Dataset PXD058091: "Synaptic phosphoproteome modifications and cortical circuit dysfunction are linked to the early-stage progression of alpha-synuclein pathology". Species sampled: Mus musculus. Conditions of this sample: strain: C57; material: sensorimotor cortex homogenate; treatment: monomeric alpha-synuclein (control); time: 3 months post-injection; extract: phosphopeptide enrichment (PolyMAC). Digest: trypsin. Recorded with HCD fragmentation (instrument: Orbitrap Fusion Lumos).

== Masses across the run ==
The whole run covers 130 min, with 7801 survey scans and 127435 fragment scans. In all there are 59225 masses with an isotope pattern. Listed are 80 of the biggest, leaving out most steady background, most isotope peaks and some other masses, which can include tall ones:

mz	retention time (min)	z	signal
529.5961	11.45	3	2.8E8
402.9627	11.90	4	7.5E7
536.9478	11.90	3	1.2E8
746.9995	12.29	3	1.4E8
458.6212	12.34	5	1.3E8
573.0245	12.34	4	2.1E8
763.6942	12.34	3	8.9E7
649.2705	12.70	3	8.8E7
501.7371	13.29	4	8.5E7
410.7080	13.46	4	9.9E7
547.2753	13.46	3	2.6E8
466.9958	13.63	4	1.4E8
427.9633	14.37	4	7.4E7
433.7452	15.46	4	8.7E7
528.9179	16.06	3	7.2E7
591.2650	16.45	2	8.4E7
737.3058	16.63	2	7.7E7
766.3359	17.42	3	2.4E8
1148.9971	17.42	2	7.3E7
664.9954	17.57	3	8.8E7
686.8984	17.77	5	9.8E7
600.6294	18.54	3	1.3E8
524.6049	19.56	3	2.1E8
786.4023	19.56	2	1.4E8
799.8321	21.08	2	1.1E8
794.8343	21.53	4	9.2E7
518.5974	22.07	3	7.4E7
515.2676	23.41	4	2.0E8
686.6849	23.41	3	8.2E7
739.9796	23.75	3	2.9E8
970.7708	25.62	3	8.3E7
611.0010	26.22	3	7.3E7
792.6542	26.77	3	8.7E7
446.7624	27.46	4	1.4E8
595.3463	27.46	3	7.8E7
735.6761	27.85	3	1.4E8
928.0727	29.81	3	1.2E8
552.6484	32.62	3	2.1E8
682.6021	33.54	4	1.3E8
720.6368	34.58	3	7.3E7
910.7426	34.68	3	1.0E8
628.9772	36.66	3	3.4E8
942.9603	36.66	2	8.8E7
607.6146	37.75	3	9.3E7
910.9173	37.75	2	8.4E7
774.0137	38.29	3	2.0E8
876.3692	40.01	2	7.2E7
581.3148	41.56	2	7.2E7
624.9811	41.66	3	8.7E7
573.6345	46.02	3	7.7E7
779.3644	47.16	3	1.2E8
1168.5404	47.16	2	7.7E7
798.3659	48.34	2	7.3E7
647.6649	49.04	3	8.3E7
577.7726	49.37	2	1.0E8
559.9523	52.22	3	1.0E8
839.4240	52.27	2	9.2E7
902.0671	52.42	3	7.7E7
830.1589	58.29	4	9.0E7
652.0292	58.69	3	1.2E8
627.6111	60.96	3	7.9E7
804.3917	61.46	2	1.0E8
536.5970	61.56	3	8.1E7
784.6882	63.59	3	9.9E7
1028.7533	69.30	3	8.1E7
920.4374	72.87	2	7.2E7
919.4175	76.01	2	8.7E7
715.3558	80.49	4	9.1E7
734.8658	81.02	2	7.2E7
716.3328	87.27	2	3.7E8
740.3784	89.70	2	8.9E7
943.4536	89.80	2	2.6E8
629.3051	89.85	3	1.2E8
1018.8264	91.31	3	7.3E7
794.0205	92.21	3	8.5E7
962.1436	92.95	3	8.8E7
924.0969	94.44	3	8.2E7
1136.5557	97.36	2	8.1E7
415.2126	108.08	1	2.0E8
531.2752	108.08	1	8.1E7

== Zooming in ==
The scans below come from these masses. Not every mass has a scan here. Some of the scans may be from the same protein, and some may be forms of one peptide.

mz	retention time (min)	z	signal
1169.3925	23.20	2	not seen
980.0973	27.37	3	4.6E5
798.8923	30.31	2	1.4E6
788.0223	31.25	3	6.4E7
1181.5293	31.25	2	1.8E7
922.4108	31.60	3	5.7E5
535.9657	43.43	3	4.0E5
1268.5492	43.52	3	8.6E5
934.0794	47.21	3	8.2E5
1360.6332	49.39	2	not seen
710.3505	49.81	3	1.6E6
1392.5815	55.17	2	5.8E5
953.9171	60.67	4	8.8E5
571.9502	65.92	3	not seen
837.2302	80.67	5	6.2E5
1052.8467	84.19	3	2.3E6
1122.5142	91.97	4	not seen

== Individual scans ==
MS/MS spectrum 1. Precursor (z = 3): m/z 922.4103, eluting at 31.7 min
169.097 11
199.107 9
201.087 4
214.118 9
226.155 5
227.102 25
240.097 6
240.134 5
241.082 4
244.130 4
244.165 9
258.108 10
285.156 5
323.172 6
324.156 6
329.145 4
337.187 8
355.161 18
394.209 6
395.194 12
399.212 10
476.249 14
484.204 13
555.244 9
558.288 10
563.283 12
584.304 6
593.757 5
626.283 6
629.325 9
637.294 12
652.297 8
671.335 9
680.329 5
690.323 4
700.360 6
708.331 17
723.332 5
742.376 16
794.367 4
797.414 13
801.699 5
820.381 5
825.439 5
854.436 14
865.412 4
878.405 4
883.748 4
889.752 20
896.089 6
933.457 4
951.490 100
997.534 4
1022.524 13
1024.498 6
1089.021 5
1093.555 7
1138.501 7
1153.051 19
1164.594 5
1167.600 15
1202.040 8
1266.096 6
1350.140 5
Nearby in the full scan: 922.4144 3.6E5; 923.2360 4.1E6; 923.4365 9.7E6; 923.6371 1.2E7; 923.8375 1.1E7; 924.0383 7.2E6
Putative peptide: EAGDFY[+79.9663]YMAGNKDTVAAGTPQPPQR picked at isotope +1 (0.35); or EAGDFYY[+79.9663]MAGNKDTVAAGTPQPPQR picked at isotope +1 (0.15)
Same sequence; the site is what is uncertain.
Protein: Transcription factor 20 (Tcf20, Q9EPQ8), if the peptide is right
What each peak is, assuming the first: 951.49 = y_9, 476.25 = y_9 2+, 1022.52 = y_10 +A, 854.44 = y_17 2+, 201.09 = b_2 +EA, 258.11 = b_3 +G, 240.10 = b_3-H2O

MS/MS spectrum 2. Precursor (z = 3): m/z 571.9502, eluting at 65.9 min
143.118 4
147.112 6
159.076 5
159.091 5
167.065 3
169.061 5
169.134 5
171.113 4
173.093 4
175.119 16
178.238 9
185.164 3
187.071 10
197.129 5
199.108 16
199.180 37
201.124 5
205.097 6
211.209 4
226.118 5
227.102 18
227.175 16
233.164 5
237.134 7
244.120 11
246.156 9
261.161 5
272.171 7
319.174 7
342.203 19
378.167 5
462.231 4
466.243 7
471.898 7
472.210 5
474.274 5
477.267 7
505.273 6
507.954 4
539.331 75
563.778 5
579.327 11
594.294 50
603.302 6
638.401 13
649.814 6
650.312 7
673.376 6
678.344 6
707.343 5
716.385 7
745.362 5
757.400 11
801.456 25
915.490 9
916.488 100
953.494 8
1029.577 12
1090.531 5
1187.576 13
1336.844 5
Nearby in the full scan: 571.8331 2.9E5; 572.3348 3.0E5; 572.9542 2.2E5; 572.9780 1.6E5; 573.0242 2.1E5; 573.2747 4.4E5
Putative peptide: unassigned
Several fragments fit a peptide of similar m/z: LLDYVPIGPR [z=2] - 175.12 = y_1, 227.18 = b_2, 272.17 = y_2, 342.20 = b_3, 539.33 = y_5, 638.40 = y_6, 801.46 = y_7, 916.49 = y_8, 1029.58 = y_9

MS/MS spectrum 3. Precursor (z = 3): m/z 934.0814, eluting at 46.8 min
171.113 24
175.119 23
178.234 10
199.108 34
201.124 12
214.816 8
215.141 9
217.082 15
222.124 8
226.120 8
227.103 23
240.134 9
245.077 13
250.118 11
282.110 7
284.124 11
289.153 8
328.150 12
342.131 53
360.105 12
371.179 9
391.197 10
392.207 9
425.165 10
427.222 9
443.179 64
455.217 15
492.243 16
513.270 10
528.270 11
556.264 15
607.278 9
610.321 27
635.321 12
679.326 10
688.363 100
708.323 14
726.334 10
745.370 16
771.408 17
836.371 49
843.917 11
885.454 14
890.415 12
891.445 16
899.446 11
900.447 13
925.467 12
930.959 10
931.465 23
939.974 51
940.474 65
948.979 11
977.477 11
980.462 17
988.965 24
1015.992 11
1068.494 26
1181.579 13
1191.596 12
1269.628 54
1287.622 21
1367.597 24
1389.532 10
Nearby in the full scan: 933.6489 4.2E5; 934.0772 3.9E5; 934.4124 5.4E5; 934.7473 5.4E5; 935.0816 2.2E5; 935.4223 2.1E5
Putative peptide: TPEDIST[+79.9663]PPEGTKPC[+57.0215]LQT[+79.9663]PVTSER (0.80); or TPEDIS[+79.9663]TPPEGTKPC[+57.0215]LQT[+79.9663]PVTSER (0.15)
Same sequence; the site is what is uncertain.
Protein: Ankyrin-2 (Ank2, Q8C8R3)
What each peak is, assuming the first: 175.12 = y_1 +R, 391.20 = y_3 +SE, 492.24 = y_4 +T, 688.36 = y_6 +PV, 1367.60 = y_11, 988.97 = y_17 2+, 199.11 = b_2 +TP, 328.15 = b_3 +E, 443.18 = b_4 +D, 556.26 = b_5 +I, 771.41 = y_7-H3PO4, 899.45 = y_8-H3PO4, 1269.63 = y_11-H3PO4, 635.32 = y_11-H3PO4 2+, 891.45 = y_16-H3PO4 2+, 939.97 = y_17-H3PO4 2+, 980.46 = y_17-NH3 2+, 425.17 = b_4-H2O, 726.33 = b_7-H3PO4, 171.11 = a_2, 528.27 = a_5, 201.12 = IS internal, 217.08 = SE internal, 227.10 = PE internal, 245.08 = ED internal, 284.12 = PEG internal, 342.13 = PED internal, 455.22 = PEDI internal, 513.27 = PEGTK internal, 610.32 = PPEGTK internal, 940.47 = y_17-H3PO4 2+ 13C

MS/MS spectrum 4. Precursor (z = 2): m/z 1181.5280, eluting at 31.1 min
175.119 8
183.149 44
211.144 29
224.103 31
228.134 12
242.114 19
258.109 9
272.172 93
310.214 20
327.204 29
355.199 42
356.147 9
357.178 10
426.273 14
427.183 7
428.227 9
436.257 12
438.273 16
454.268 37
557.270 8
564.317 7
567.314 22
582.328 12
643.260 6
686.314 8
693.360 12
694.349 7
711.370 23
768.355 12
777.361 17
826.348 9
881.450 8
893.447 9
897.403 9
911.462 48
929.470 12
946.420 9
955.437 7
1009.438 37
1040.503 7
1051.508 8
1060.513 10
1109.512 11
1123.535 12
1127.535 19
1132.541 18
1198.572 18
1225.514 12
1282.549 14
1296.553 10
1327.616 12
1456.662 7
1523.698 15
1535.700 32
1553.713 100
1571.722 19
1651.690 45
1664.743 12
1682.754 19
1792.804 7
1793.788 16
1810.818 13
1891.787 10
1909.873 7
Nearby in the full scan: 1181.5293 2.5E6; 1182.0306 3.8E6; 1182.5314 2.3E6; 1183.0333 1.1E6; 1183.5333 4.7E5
Putative peptide: GSPIVQEPEEASEPKEESS[+79.9663]PR (0.95); or GSPIVQEPEEASEPKEES[+79.9663]SPR (0.05)
Same sequence; the site is what is uncertain.
Protein: Ankyrin-2 (Ank2, Q8C8R3)
What each peak is, assuming the first: 175.12 = y_1 +R, 272.17 = y_2 +P, 1009.44 = y_8, 1225.51 = y_10 +SE, 1296.55 = y_11 +A, 1651.69 = y_14 +PEE, 826.35 = y_14 2+, 1109.51 = y_19 2+, 242.11 = b_3 +GSP, 355.20 = b_4 +I, 454.27 = b_5 +V, 582.33 = b_6 +Q, 711.37 = b_7 +E, 428.23 = y_4-H3PO4, 557.27 = y_5-H3PO4, 686.31 = y_6-H3PO4, 911.46 = y_8-H3PO4, 1040.50 = y_9-H3PO4, 1127.54 = y_10-H3PO4, 1198.57 = y_11-H3PO4, 1327.62 = y_12-H3PO4, 1456.66 = y_13-H3PO4, 1553.71 = y_14-H3PO4, 777.36 = y_14-H3PO4 2+, 1682.75 = y_15-H3PO4, 1810.82 = y_16-H3PO4, 1909.87 = y_17-H3PO4, 1060.51 = y_19-H3PO4 2+, 224.10 = b_3-H2O, 436.26 = b_5-H2O, 564.32 = b_6-H2O, 693.36 = b_7-H2O, 694.35 = b_7-NH3, 327.20 = a_4, 426.27 = a_5, 1132.54 = precursor-H3PO4 2+, 183.15 = PI-CO internal, 211.14 = PI internal, 228.13 = VQ internal, 258.11 = QE internal, 310.21 = PIV internal, 356.15 = EPE internal, 357.18 = VQE internal, 427.18 = PEEA internal, 438.27 = PIVQ internal, 567.31 = PIVQE internal, 643.26 = PEEASE internal

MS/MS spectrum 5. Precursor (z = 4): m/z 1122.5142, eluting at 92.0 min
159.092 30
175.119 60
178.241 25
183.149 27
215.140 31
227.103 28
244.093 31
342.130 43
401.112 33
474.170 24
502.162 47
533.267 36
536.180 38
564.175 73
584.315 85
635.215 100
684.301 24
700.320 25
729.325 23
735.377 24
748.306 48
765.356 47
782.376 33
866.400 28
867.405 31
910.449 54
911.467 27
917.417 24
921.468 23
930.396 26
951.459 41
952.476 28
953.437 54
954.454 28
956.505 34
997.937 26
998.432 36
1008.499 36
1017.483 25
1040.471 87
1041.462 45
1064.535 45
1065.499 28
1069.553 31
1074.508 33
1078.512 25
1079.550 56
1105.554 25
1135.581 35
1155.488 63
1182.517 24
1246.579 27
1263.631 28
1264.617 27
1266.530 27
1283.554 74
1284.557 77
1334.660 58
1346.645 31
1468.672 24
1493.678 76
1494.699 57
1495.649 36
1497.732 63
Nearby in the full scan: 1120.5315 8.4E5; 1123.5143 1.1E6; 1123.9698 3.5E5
Putative peptide: EIAS[+79.9663]PSSPVKVEVTITDQALESMPEDC[+57.0215]PIQDSSTTMQTER (0.50); or EIASPSS[+79.9663]PVKVEVTITDQALESMPEDC[+57.0215]PIQDSSTTMQTER (0.30); or EIASPS[+79.9663]SPVKVEVTITDQALESMPEDC[+57.0215]PIQDSSTTMQTER (0.10)
Same sequence; the site is what is uncertain.
Protein: Ankyrin-2 (Ank2, Q8C8R3)
What each peak is, assuming the first: 175.12 = y_1 +R, 533.27 = y_4 +QTE, 765.36 = y_6 +TM, 866.40 = y_7 +T, 953.44 = y_8 +S, 1040.47 = y_9 +S, 1155.49 = y_10 +D, 1283.55 = y_11 +Q, 1493.68 = y_13 +PI, 997.94 = y_17 2+, 1266.53 = y_11-NH3, 930.40 = b_9-H2O, 1008.50 = b_19-NH3 2+, 1064.54 = b_20-H2O 2+, 215.14 = a_2, 342.13 = PED internal, 502.16 = PEDC[+57.0215] internal, 867.41 = y_7 13C, 998.43 = y_17 2+ 13C, 1284.56 = y_11 13C

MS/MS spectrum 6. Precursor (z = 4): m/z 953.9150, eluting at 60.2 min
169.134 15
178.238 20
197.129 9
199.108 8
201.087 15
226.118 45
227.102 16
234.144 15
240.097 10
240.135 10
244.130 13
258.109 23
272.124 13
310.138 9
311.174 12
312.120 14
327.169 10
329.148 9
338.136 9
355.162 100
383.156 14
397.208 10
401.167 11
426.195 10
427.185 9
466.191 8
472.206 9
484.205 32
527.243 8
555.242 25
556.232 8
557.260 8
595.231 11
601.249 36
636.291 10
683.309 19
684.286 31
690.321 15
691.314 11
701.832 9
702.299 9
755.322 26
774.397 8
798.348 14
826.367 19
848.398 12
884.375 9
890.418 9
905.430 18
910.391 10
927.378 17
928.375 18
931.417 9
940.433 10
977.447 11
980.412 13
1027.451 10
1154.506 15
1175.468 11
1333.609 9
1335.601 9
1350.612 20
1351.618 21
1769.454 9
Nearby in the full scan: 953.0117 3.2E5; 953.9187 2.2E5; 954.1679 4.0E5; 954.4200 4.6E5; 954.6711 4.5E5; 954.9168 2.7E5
Putative peptide: RYVSS[+79.9663]DGTEKEEVTMQGMPQEPVNIEDGDNYSK (0.35); or RYVS[+79.9663]SDGTEKEEVTMQGMPQEPVNIEDGDNYSK (0.35); or RYVSSDGTEKEEVT[+79.9663]MQGMPQEPVNIEDGDNYSK (0.15)
Same sequence; the site is what is uncertain.
Protein: Ankyrin-2 (Ank2, Q8C8R3)
What each peak is, assuming the first: 234.14 = y_2 +SK, 397.21 = y_3 +Y, 199.11 = y_3 2+, 683.31 = y_6 +GDN, 927.38 = y_8 +ED, 1154.51 = y_10 +NI, 1350.61 = y_12 +PV, 1333.61 = y_12-NH3, 690.32 = b_6-H3PO4, 848.40 = b_8-H3PO4, 977.45 = b_9-H3PO4, 940.43 = b_17-H3PO4 2+, 980.41 = b_17-H2O 2+, 928.38 = y_8 13C, 1351.62 = y_12 13C

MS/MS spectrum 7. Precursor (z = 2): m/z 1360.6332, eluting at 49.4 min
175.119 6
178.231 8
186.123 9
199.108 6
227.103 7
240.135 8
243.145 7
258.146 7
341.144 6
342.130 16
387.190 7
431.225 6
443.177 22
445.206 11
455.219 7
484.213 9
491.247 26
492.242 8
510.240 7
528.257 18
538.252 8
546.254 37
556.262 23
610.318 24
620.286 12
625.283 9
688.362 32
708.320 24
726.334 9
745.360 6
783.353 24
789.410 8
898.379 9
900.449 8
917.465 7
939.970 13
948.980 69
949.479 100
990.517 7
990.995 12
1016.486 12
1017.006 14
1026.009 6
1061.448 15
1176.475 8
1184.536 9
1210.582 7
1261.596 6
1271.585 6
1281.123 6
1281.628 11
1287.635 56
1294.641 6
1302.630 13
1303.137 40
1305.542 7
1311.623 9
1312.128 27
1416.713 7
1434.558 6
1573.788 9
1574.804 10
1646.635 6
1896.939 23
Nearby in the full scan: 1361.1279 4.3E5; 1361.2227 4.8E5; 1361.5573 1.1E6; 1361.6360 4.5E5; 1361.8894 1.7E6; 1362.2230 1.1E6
Putative peptide: TPEDIST[+79.9663]PPEGTKPC[+57.0215]LQTPVTSER (0.75); or TPEDIS[+79.9663]TPPEGTKPC[+57.0215]LQTPVTSER (0.25)
Same sequence; the site is what is uncertain.
Protein: Ankyrin-2 (Ank2, Q8C8R3)
What each peak is, assuming the first: 175.12 = y_1 +R, 492.24 = y_4 +TSE, 688.36 = y_6 +PV, 789.41 = y_7 +T, 917.47 = y_8 +Q, 1287.64 = y_11 +PC[+57.0215]L, 1573.79 = y_14 +GTK, 900.45 = y_16 2+ +PE, 1896.94 = y_17 +P, 948.98 = y_17 2+, 199.11 = b_2 +TP, 443.18 = b_4 +ED, 556.26 = b_5 +I, 939.97 = y_17-H2O 2+, 538.25 = b_5-H2O, 625.28 = b_6-H2O, 726.33 = b_7-H3PO4, 1016.49 = b_19-H3PO4 2+, 342.13 = PED internal, 610.32 = PPEGTK internal, 949.48 = y_17 2+ 13C, 1574.80 = y_14 13C

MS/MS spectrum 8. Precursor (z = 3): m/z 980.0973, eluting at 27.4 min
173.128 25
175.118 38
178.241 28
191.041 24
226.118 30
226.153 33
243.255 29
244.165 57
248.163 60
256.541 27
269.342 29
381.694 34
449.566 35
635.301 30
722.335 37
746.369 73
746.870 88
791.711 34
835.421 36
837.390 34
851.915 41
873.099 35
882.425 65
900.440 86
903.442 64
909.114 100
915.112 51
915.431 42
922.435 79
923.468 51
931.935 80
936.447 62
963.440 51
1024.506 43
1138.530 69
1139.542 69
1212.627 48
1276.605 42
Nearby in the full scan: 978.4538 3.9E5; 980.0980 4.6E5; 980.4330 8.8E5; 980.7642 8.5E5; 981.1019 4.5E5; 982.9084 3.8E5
Putative peptide: LSTS[+79.9663]PATRDEAAS[+79.9663]PGAKDTSLSSEGNTK (0.45); or LS[+79.9663]TSPATRDEAAS[+79.9663]PGAKDTSLSSEGNTK (0.10); or LS[+79.9663]TS[+79.9663]PATRDEAASPGAKDTSLSSEGNTK (0.10); or LST[+79.9663]S[+79.9663]PATRDEAASPGAKDTSLSSEGNTK (0.05)
Same sequence; the site is what is uncertain.
Protein: Transcription factor 20 (Tcf20, Q9EPQ8), if the peptide is right
What each peak is, assuming the first: 248.16 = y_2 +TK, 635.30 = y_6, 722.34 = y_7 +S, 835.42 = y_8 +L, 1138.53 = y_11 +DTS, 746.37 = y_15 2+, 851.92 = y_18-H3PO4 2+, 173.13 = a_2, 226.12 = PGA internal, 746.87 = y_15 2+ 13C, 1139.54 = y_11 13C

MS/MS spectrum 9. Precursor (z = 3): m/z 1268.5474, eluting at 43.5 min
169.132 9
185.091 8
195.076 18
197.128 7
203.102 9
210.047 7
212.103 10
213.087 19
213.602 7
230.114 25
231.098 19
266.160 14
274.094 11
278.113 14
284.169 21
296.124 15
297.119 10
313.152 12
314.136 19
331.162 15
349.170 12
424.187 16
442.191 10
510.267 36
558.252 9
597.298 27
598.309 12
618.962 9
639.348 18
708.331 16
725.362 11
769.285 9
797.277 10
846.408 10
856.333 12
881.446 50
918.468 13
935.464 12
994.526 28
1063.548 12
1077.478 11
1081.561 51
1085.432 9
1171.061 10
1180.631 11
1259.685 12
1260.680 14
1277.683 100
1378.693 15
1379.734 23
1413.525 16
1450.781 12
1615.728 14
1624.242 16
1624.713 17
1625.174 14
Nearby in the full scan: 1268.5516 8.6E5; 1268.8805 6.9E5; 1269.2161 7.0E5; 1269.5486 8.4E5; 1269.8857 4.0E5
Putative peptide: ETTQPETC[+57.0215]DGHGC[+57.0215]ETVS[+79.9663]PSNSATPVSLGVQSPEHK (0.35); or ETTQPETC[+57.0215]DGHGC[+57.0215]ETVSPSNSAT[+79.9663]PVSLGVQSPEHK (0.10); or ETTQPETC[+57.0215]DGHGC[+57.0215]ETVSPS[+79.9663]NSATPVSLGVQSPEHK (0.10); or ETTQPETC[+57.0215]DGHGC[+57.0215]ETVSPSNS[+79.9663]ATPVSLGVQSPEHK (0.10)
Same sequence; the site is what is uncertain.
Protein: Ankyrin-2 (Ank2, Q8C8R3), if the peptide is right
What each peak is, assuming the first: 284.17 = y_2 +HK, 510.27 = y_4 +PE, 597.30 = y_5 +S, 725.36 = y_6 +Q, 881.45 = y_8 +GV, 994.53 = y_9 +L, 1081.56 = y_10 +S, 1180.63 = y_11 +V, 1277.68 = y_12 +P, 639.35 = y_12 2+, 231.10 = b_2 +ET, 266.16 = y_2-H2O, 708.33 = y_6-NH3, 1063.55 = y_10-H2O, 213.09 = b_2-H2O, 314.14 = b_3-H2O, 442.19 = b_4-H2O, 1085.43 = b_20-H3PO4 2+, 203.10 = a_2, 169.13 = PV-CO internal, 185.09 = PS internal, 197.13 = PV internal, 212.10 = TQ-H2O internal, 230.11 = TQ internal, 313.15 = QSP internal, 331.16 = TTQ internal, 558.25 = PSNSAT internal

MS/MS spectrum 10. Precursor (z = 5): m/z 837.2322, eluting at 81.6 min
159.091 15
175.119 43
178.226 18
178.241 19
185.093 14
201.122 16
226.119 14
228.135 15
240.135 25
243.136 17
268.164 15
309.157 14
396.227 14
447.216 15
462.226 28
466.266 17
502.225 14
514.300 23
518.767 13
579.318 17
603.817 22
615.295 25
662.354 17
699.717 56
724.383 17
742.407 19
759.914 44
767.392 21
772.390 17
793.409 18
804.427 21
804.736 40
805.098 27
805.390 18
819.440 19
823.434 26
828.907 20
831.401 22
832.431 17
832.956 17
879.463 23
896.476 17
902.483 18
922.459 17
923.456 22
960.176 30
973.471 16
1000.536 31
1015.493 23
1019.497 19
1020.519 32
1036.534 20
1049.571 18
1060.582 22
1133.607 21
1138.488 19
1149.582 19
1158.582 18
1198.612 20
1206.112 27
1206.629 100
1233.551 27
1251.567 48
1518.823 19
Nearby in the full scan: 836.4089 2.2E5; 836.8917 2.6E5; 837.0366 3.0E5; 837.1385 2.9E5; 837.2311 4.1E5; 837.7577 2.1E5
Putative peptide: ATHHPAPGPGLLGPPSAIPGLQNQQLLGERVEEHS[+79.9663]PLER picked at isotope +2 (0.80); or ATHHPAPGPGLLGPPS[+79.9663]AIPGLQNQQLLGERVEEHSPLER picked at isotope +2 (0.10)
Same sequence; the site is what is uncertain.
Protein: Voltage-dependent L-type calcium channel subunit beta-3 (Cacnb3, P54285)
What each peak is, assuming the first: 175.12 = y_1 +R, 514.30 = y_4 +PLE, 804.74 = y_20 3+, 447.22 = b_4, 615.30 = b_6 +PA, 923.46 = b_10, 462.23 = b_10 2+, 1036.53 = b_11 +L, 518.77 = b_11 2+, 1206.63 = b_13 +LG, 603.82 = b_13 2+, 823.43 = y_14-H3PO4 2+, 1206.11 = y_21-H3PO4 2+, 226.12 = APG internal, 268.16 = PGL internal, 309.16 = PGPG internal, 466.27 = PPSAI internal

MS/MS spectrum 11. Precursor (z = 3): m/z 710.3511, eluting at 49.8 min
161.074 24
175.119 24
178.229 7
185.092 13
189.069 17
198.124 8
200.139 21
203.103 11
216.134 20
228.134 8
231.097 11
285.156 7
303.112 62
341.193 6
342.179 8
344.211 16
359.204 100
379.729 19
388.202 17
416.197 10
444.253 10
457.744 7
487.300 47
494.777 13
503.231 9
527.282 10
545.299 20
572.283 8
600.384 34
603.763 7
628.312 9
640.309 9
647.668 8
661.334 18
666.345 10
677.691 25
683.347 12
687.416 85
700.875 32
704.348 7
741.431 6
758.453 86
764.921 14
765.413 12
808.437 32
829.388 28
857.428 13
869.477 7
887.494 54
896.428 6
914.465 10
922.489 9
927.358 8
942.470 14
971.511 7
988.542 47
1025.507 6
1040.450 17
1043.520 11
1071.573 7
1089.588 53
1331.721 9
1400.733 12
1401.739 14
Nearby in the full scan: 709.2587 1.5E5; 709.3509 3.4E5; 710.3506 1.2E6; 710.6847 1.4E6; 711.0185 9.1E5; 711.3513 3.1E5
Putative peptide: GMNISKS[+79.9663]EITTEASLKPSR (0.99)
Protein: Anoctamin-3 (Ano3, A2AHL1)
What each peak is: 175.12 = y_1 +R, 359.20 = y_3 +PS, 487.30 = y_4 +K, 600.38 = y_5 +L, 687.42 = y_6 +S, 344.21 = y_6 2+, 758.45 = y_7 +A, 379.73 = y_7 2+, 887.49 = y_8 +E, 444.25 = y_8 2+, 988.54 = y_9 +T, 494.78 = y_9 2+, 1089.59 = y_10 +T, 545.30 = y_10 2+, 1331.72 = y_12 +EI, 857.43 = y_15 2+ +SKS[+79.9663], 189.07 = b_2 +GM, 303.11 = b_3 +N, 416.20 = b_4 +I, 503.23 = b_5 +S, 927.36 = b_8 +KS[+79.9663]E, 1040.45 = b_9 +I, 341.19 = y_3-H2O, 342.18 = y_3-NH3, 741.43 = y_7-NH3, 869.48 = y_8-H2O, 971.51 = y_9-NH3, 1071.57 = y_10-H2O, 1400.73 = y_13-H3PO4, 700.88 = y_13-H3PO4 2+, 764.92 = y_14-H3PO4 2+, 808.44 = y_15-H3PO4 2+, 829.39 = b_8-H3PO4, 942.47 = b_9-H3PO4, 1043.52 = b_10-H3PO4, 161.07 = a_2, 388.20 = a_4, 677.69 = precursor-H3PO4 3+, 704.35 = precursor-H2O 3+, 185.09 = PS internal, 198.12 = SK-H2O internal, 200.14 = NI-CO internal, 203.10 = TT internal, 216.13 = SK internal, 228.13 = NI internal, 231.10 = TE internal, 1401.74 = y_13-H3PO4 13C

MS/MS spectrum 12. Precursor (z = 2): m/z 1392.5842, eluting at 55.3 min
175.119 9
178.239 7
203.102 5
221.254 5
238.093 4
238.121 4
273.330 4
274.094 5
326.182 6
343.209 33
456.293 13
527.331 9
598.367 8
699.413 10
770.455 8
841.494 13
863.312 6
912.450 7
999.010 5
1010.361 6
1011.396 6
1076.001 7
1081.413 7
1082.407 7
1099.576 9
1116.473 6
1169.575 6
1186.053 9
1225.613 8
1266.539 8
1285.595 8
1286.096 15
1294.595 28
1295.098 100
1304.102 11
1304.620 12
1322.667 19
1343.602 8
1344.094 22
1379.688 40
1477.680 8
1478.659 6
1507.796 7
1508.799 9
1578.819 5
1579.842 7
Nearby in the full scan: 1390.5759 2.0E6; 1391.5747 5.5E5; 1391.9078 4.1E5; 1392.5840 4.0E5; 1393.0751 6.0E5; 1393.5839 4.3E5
Putative peptide: AFYGS[+79.9663]EEDEAKGPGS[+79.9663]EEAATAALPAR (0.99)
Protein: AP-3 complex subunit beta-2 (Ap3b2, Q9JME5)
What each peak is: 175.12 = y_1 +R, 343.21 = y_3 +PA, 456.29 = y_4 +L, 527.33 = y_5 +A, 598.37 = y_6 +A, 699.41 = y_7 +T, 770.46 = y_8 +A, 841.49 = y_9 +A, 1099.58 = y_11 +EE, 1477.68 = y_15, 326.18 = y_3-NH3, 1225.61 = y_13-H3PO4, 1322.67 = y_14-H3PO4, 1379.69 = y_15-H3PO4, 1507.80 = y_16-H3PO4, 1578.82 = y_17-H3PO4, 1081.41 = b_10-H3PO4, 1266.54 = b_12-H3PO4, 1082.41 = b_10-H3PO4 13C, 1508.80 = y_16-H3PO4 13C

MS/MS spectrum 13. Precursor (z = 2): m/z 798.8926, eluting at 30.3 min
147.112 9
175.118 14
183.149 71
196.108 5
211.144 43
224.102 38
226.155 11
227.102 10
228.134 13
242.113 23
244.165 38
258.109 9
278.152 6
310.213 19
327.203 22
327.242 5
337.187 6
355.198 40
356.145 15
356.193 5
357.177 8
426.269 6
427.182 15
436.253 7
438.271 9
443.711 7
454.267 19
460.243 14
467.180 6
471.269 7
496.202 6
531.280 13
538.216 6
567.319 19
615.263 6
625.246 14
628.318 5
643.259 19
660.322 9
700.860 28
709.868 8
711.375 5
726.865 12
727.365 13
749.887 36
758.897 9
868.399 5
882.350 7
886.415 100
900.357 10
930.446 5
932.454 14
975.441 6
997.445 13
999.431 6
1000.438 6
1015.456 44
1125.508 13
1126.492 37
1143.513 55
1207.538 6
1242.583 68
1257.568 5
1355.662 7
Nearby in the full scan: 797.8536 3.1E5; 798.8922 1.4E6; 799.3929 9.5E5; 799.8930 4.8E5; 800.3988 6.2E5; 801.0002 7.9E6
Compared with scan 4, the neutral mass is about 765.27 Da lighter. Recurring here: that scan's b_3, b_4, b_5 and b_7. Shifted by that mass, divided by the ion's charge: scan 4's y_8 to 244.17 (y_2 here), y_10 to 460.24 (y_4 here), y_11 to 531.28 (y_5 here), y_14 to 886.42 (y_8 here), y_14 2+ to 443.71 (y_8 2+ here).
Putative peptide: GSPIVQEPEEASEPK (0.99)
Protein: Ankyrin-2 (Ank2, Q8C8R3)
What each peak is: 147.11 = y_1 +K, 244.17 = y_2 +P, 460.24 = y_4 +SE, 531.28 = y_5 +A, 660.32 = y_6 +E, 886.42 = y_8 +PE, 443.71 = y_8 2+, 1015.46 = y_9 +E, 1143.51 = y_10 +Q, 1242.58 = y_11 +V, 1355.66 = y_12 +I, 726.87 = y_13 2+ +P, 242.11 = b_3 +GSP, 355.20 = b_4 +I, 454.27 = b_5 +V, 711.38 = b_7 +QE, 226.16 = y_2-H2O, 868.40 = y_8-H2O, 997.45 = y_9-H2O, 1125.51 = y_10-H2O, 1126.49 = y_10-NH3, 224.10 = b_3-H2O, 337.19 = b_4-H2O, 436.25 = b_5-H2O, 1207.54 = b_12-NH3, 327.20 = a_4, 426.27 = a_5, 183.15 = PI-CO internal, 211.14 = PI internal, 227.10 = EP internal, 228.13 = VQ internal, 258.11 = QE internal, 310.21 = PIV internal, 356.15 = EPE internal, 357.18 = VQE internal, 427.18 = PEEA internal, 438.27 = PIVQ internal, 643.26 = PEEASE internal, 727.37 = y_13 2+ 13C

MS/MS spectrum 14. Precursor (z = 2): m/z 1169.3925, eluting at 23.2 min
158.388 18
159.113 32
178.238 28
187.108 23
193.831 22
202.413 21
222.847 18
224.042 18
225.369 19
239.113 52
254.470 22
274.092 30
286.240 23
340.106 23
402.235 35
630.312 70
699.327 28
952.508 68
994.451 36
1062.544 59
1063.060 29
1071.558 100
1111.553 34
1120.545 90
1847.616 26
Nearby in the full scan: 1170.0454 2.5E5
Putative peptide: SVYS[+79.9663]GQDDES[+79.9663]PESS[+79.9663]PEEQK (0.25); or SVYSGQDDES[+79.9663]PES[+79.9663]S[+79.9663]PEEQK (0.15); or SVY[+79.9663]SGQDDES[+79.9663]PESS[+79.9663]PEEQK (0.10)
Same sequence; the site is what is uncertain.
Protein: Ankyrin-2 (Ank2, Q8C8R3), if the peptide is right
What each peak is, assuming the first: 630.31 = y_5, 187.11 = b_2 +SV, 699.33 = y_6-H3PO4, 159.11 = a_2

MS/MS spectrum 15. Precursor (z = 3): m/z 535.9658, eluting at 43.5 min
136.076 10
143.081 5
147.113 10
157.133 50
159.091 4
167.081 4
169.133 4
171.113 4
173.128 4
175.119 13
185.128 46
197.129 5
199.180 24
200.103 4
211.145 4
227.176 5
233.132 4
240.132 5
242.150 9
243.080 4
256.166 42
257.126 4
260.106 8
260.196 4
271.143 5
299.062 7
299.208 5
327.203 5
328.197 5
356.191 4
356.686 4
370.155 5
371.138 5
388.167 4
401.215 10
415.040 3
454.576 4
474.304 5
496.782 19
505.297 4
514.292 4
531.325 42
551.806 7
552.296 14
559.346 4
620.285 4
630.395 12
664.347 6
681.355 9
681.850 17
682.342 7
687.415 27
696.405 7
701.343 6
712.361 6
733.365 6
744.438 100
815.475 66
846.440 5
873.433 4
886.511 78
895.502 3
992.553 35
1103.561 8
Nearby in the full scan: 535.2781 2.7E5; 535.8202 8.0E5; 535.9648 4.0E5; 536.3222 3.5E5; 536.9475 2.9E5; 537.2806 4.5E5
Putative peptide: LLQMQPAQHGEIIK (0.99)
Protein: AP-3 complex subunit beta-2 (Ap3b2, Q9JME5)
What each peak is: 147.11 = y_1 +K, 260.20 = y_2 +I, 559.35 = y_5 +GEI, 696.41 = y_6 +H, 895.50 = y_8 +AQ, 992.55 = y_9 +P, 496.78 = y_9 2+, 227.18 = b_2 +LL, 551.81 = y_10-H2O 2+, 552.30 = y_10-NH3 2+, 681.36 = y_12-H2O 2+, 681.85 = y_12-NH3 2+, 199.18 = a_2

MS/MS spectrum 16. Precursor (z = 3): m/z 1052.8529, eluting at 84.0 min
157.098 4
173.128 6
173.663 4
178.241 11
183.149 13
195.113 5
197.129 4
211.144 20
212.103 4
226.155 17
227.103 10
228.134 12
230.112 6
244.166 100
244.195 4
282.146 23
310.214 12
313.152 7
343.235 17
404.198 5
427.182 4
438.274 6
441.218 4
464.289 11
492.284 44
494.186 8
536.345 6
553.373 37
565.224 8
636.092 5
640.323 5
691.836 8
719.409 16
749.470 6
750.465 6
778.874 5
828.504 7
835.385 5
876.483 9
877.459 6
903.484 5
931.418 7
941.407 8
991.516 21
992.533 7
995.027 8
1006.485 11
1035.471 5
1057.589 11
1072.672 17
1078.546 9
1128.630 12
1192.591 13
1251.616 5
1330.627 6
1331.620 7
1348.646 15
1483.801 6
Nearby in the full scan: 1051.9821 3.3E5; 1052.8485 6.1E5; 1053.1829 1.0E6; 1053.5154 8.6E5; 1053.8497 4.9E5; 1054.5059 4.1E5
Putative peptide: VQPPSPLPSSIDSNSS[+79.9663]PEEATQFQPIVPK (0.50); or VQPPSPLPSSIDSNS[+79.9663]SPEEATQFQPIVPK (0.15); or VQPPSPLPSS[+79.9663]IDSNSSPEEATQFQPIVPK (0.10); or VQPPSPLPSSIDS[+79.9663]NSSPEEATQFQPIVPK (0.10)
Same sequence; the site is what is uncertain.
Protein: Ankyrin-2 (Ank2, Q8C8R3)
What each peak is, assuming the first: 244.17 = y_2 +PK, 343.24 = y_3 +V, 553.37 = y_5 +PI, 828.50 = y_7 +FQ, 1057.59 = y_9 +TQ, 1128.63 = y_10 +A, 1483.80 = y_13 +PEE, 228.13 = b_2 +VQ, 719.41 = b_7, 903.48 = b_9 +PS, 226.16 = y_2-H2O, 536.35 = y_5-NH3, 877.46 = y_16-H3PO4 2+, 1078.55 = y_20-H3PO4 2+, 282.15 = PPS internal, 310.21 = PIV internal, 427.18 = PEEA internal, 438.27 = QPIV internal, 492.28 = PPSPL internal

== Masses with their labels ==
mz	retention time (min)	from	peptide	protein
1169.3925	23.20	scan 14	SVYS[+79.9663]GQDDES[+79.9663]PESS[+79.9663]PEEQK (only a guess)	Ank2, if the peptide is right
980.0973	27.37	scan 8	LSTS[+79.9663]PATRDEAAS[+79.9663]PGAKDTSLSSEGNTK (only a guess)	Tcf20, if the peptide is right
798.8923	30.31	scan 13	GSPIVQEPEEASEPK	Ank2
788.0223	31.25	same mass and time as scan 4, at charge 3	GSPIVQEPEEASEPKEESS[+79.9663]PR (site uncertain)	Ank2
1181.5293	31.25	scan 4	GSPIVQEPEEASEPKEESS[+79.9663]PR (site uncertain)	Ank2
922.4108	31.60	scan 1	EAGDFY[+79.9663]YMAGNKDTVAAGTPQPPQR picked at isotope +1 (only a guess)	Tcf20, if the peptide is right
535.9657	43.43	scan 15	LLQMQPAQHGEIIK	Ap3b2
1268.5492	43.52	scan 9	ETTQPETC[+57.0215]DGHGC[+57.0215]ETVS[+79.9663]PSNSATPVSLGVQSPEHK (only a guess)	Ank2, if the peptide is right
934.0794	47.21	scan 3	TPEDIST[+79.9663]PPEGTKPC[+57.0215]LQT[+79.9663]PVTSER (site uncertain)	Ank2
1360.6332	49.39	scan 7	TPEDIST[+79.9663]PPEGTKPC[+57.0215]LQTPVTSER (site uncertain)	Ank2
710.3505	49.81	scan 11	GMNISKS[+79.9663]EITTEASLKPSR	Ano3
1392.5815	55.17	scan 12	AFYGS[+79.9663]EEDEAKGPGS[+79.9663]EEAATAALPAR	Ap3b2
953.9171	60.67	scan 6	RYVSS[+79.9663]DGTEKEEVTMQGMPQEPVNIEDGDNYSK (site uncertain)	Ank2
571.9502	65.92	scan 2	unknown	-
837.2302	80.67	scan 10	ATHHPAPGPGLLGPPSAIPGLQNQQLLGERVEEHS[+79.9663]PLER picked at isotope +2 (site uncertain)	Cacnb3
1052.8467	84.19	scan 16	VQPPSPLPSSIDSNSS[+79.9663]PEEATQFQPIVPK (site uncertain)	Ank2
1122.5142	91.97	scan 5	EIAS[+79.9663]PSSPVKVEVTITDQALESMPEDC[+57.0215]PIQDSSTTMQTER (site uncertain)	Ank2

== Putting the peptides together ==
- Scans 3, 4, 5, 6, 7, 13 and 16: 6 peptides of Ankyrin-2 (Ank2, Q8C8R3). These scans cover residues 2649-2677, 2821-2860, 3739-3783 and 3847-3879 of its 3898 residues. Scans 9 and 14 may belong here too.
- Scans 12 and 15: 2 peptides of AP-3 complex subunit beta-2 (Ap3b2, Q9JME5). These scans cover residues 268-293 and 473-486 of its 1082 residues.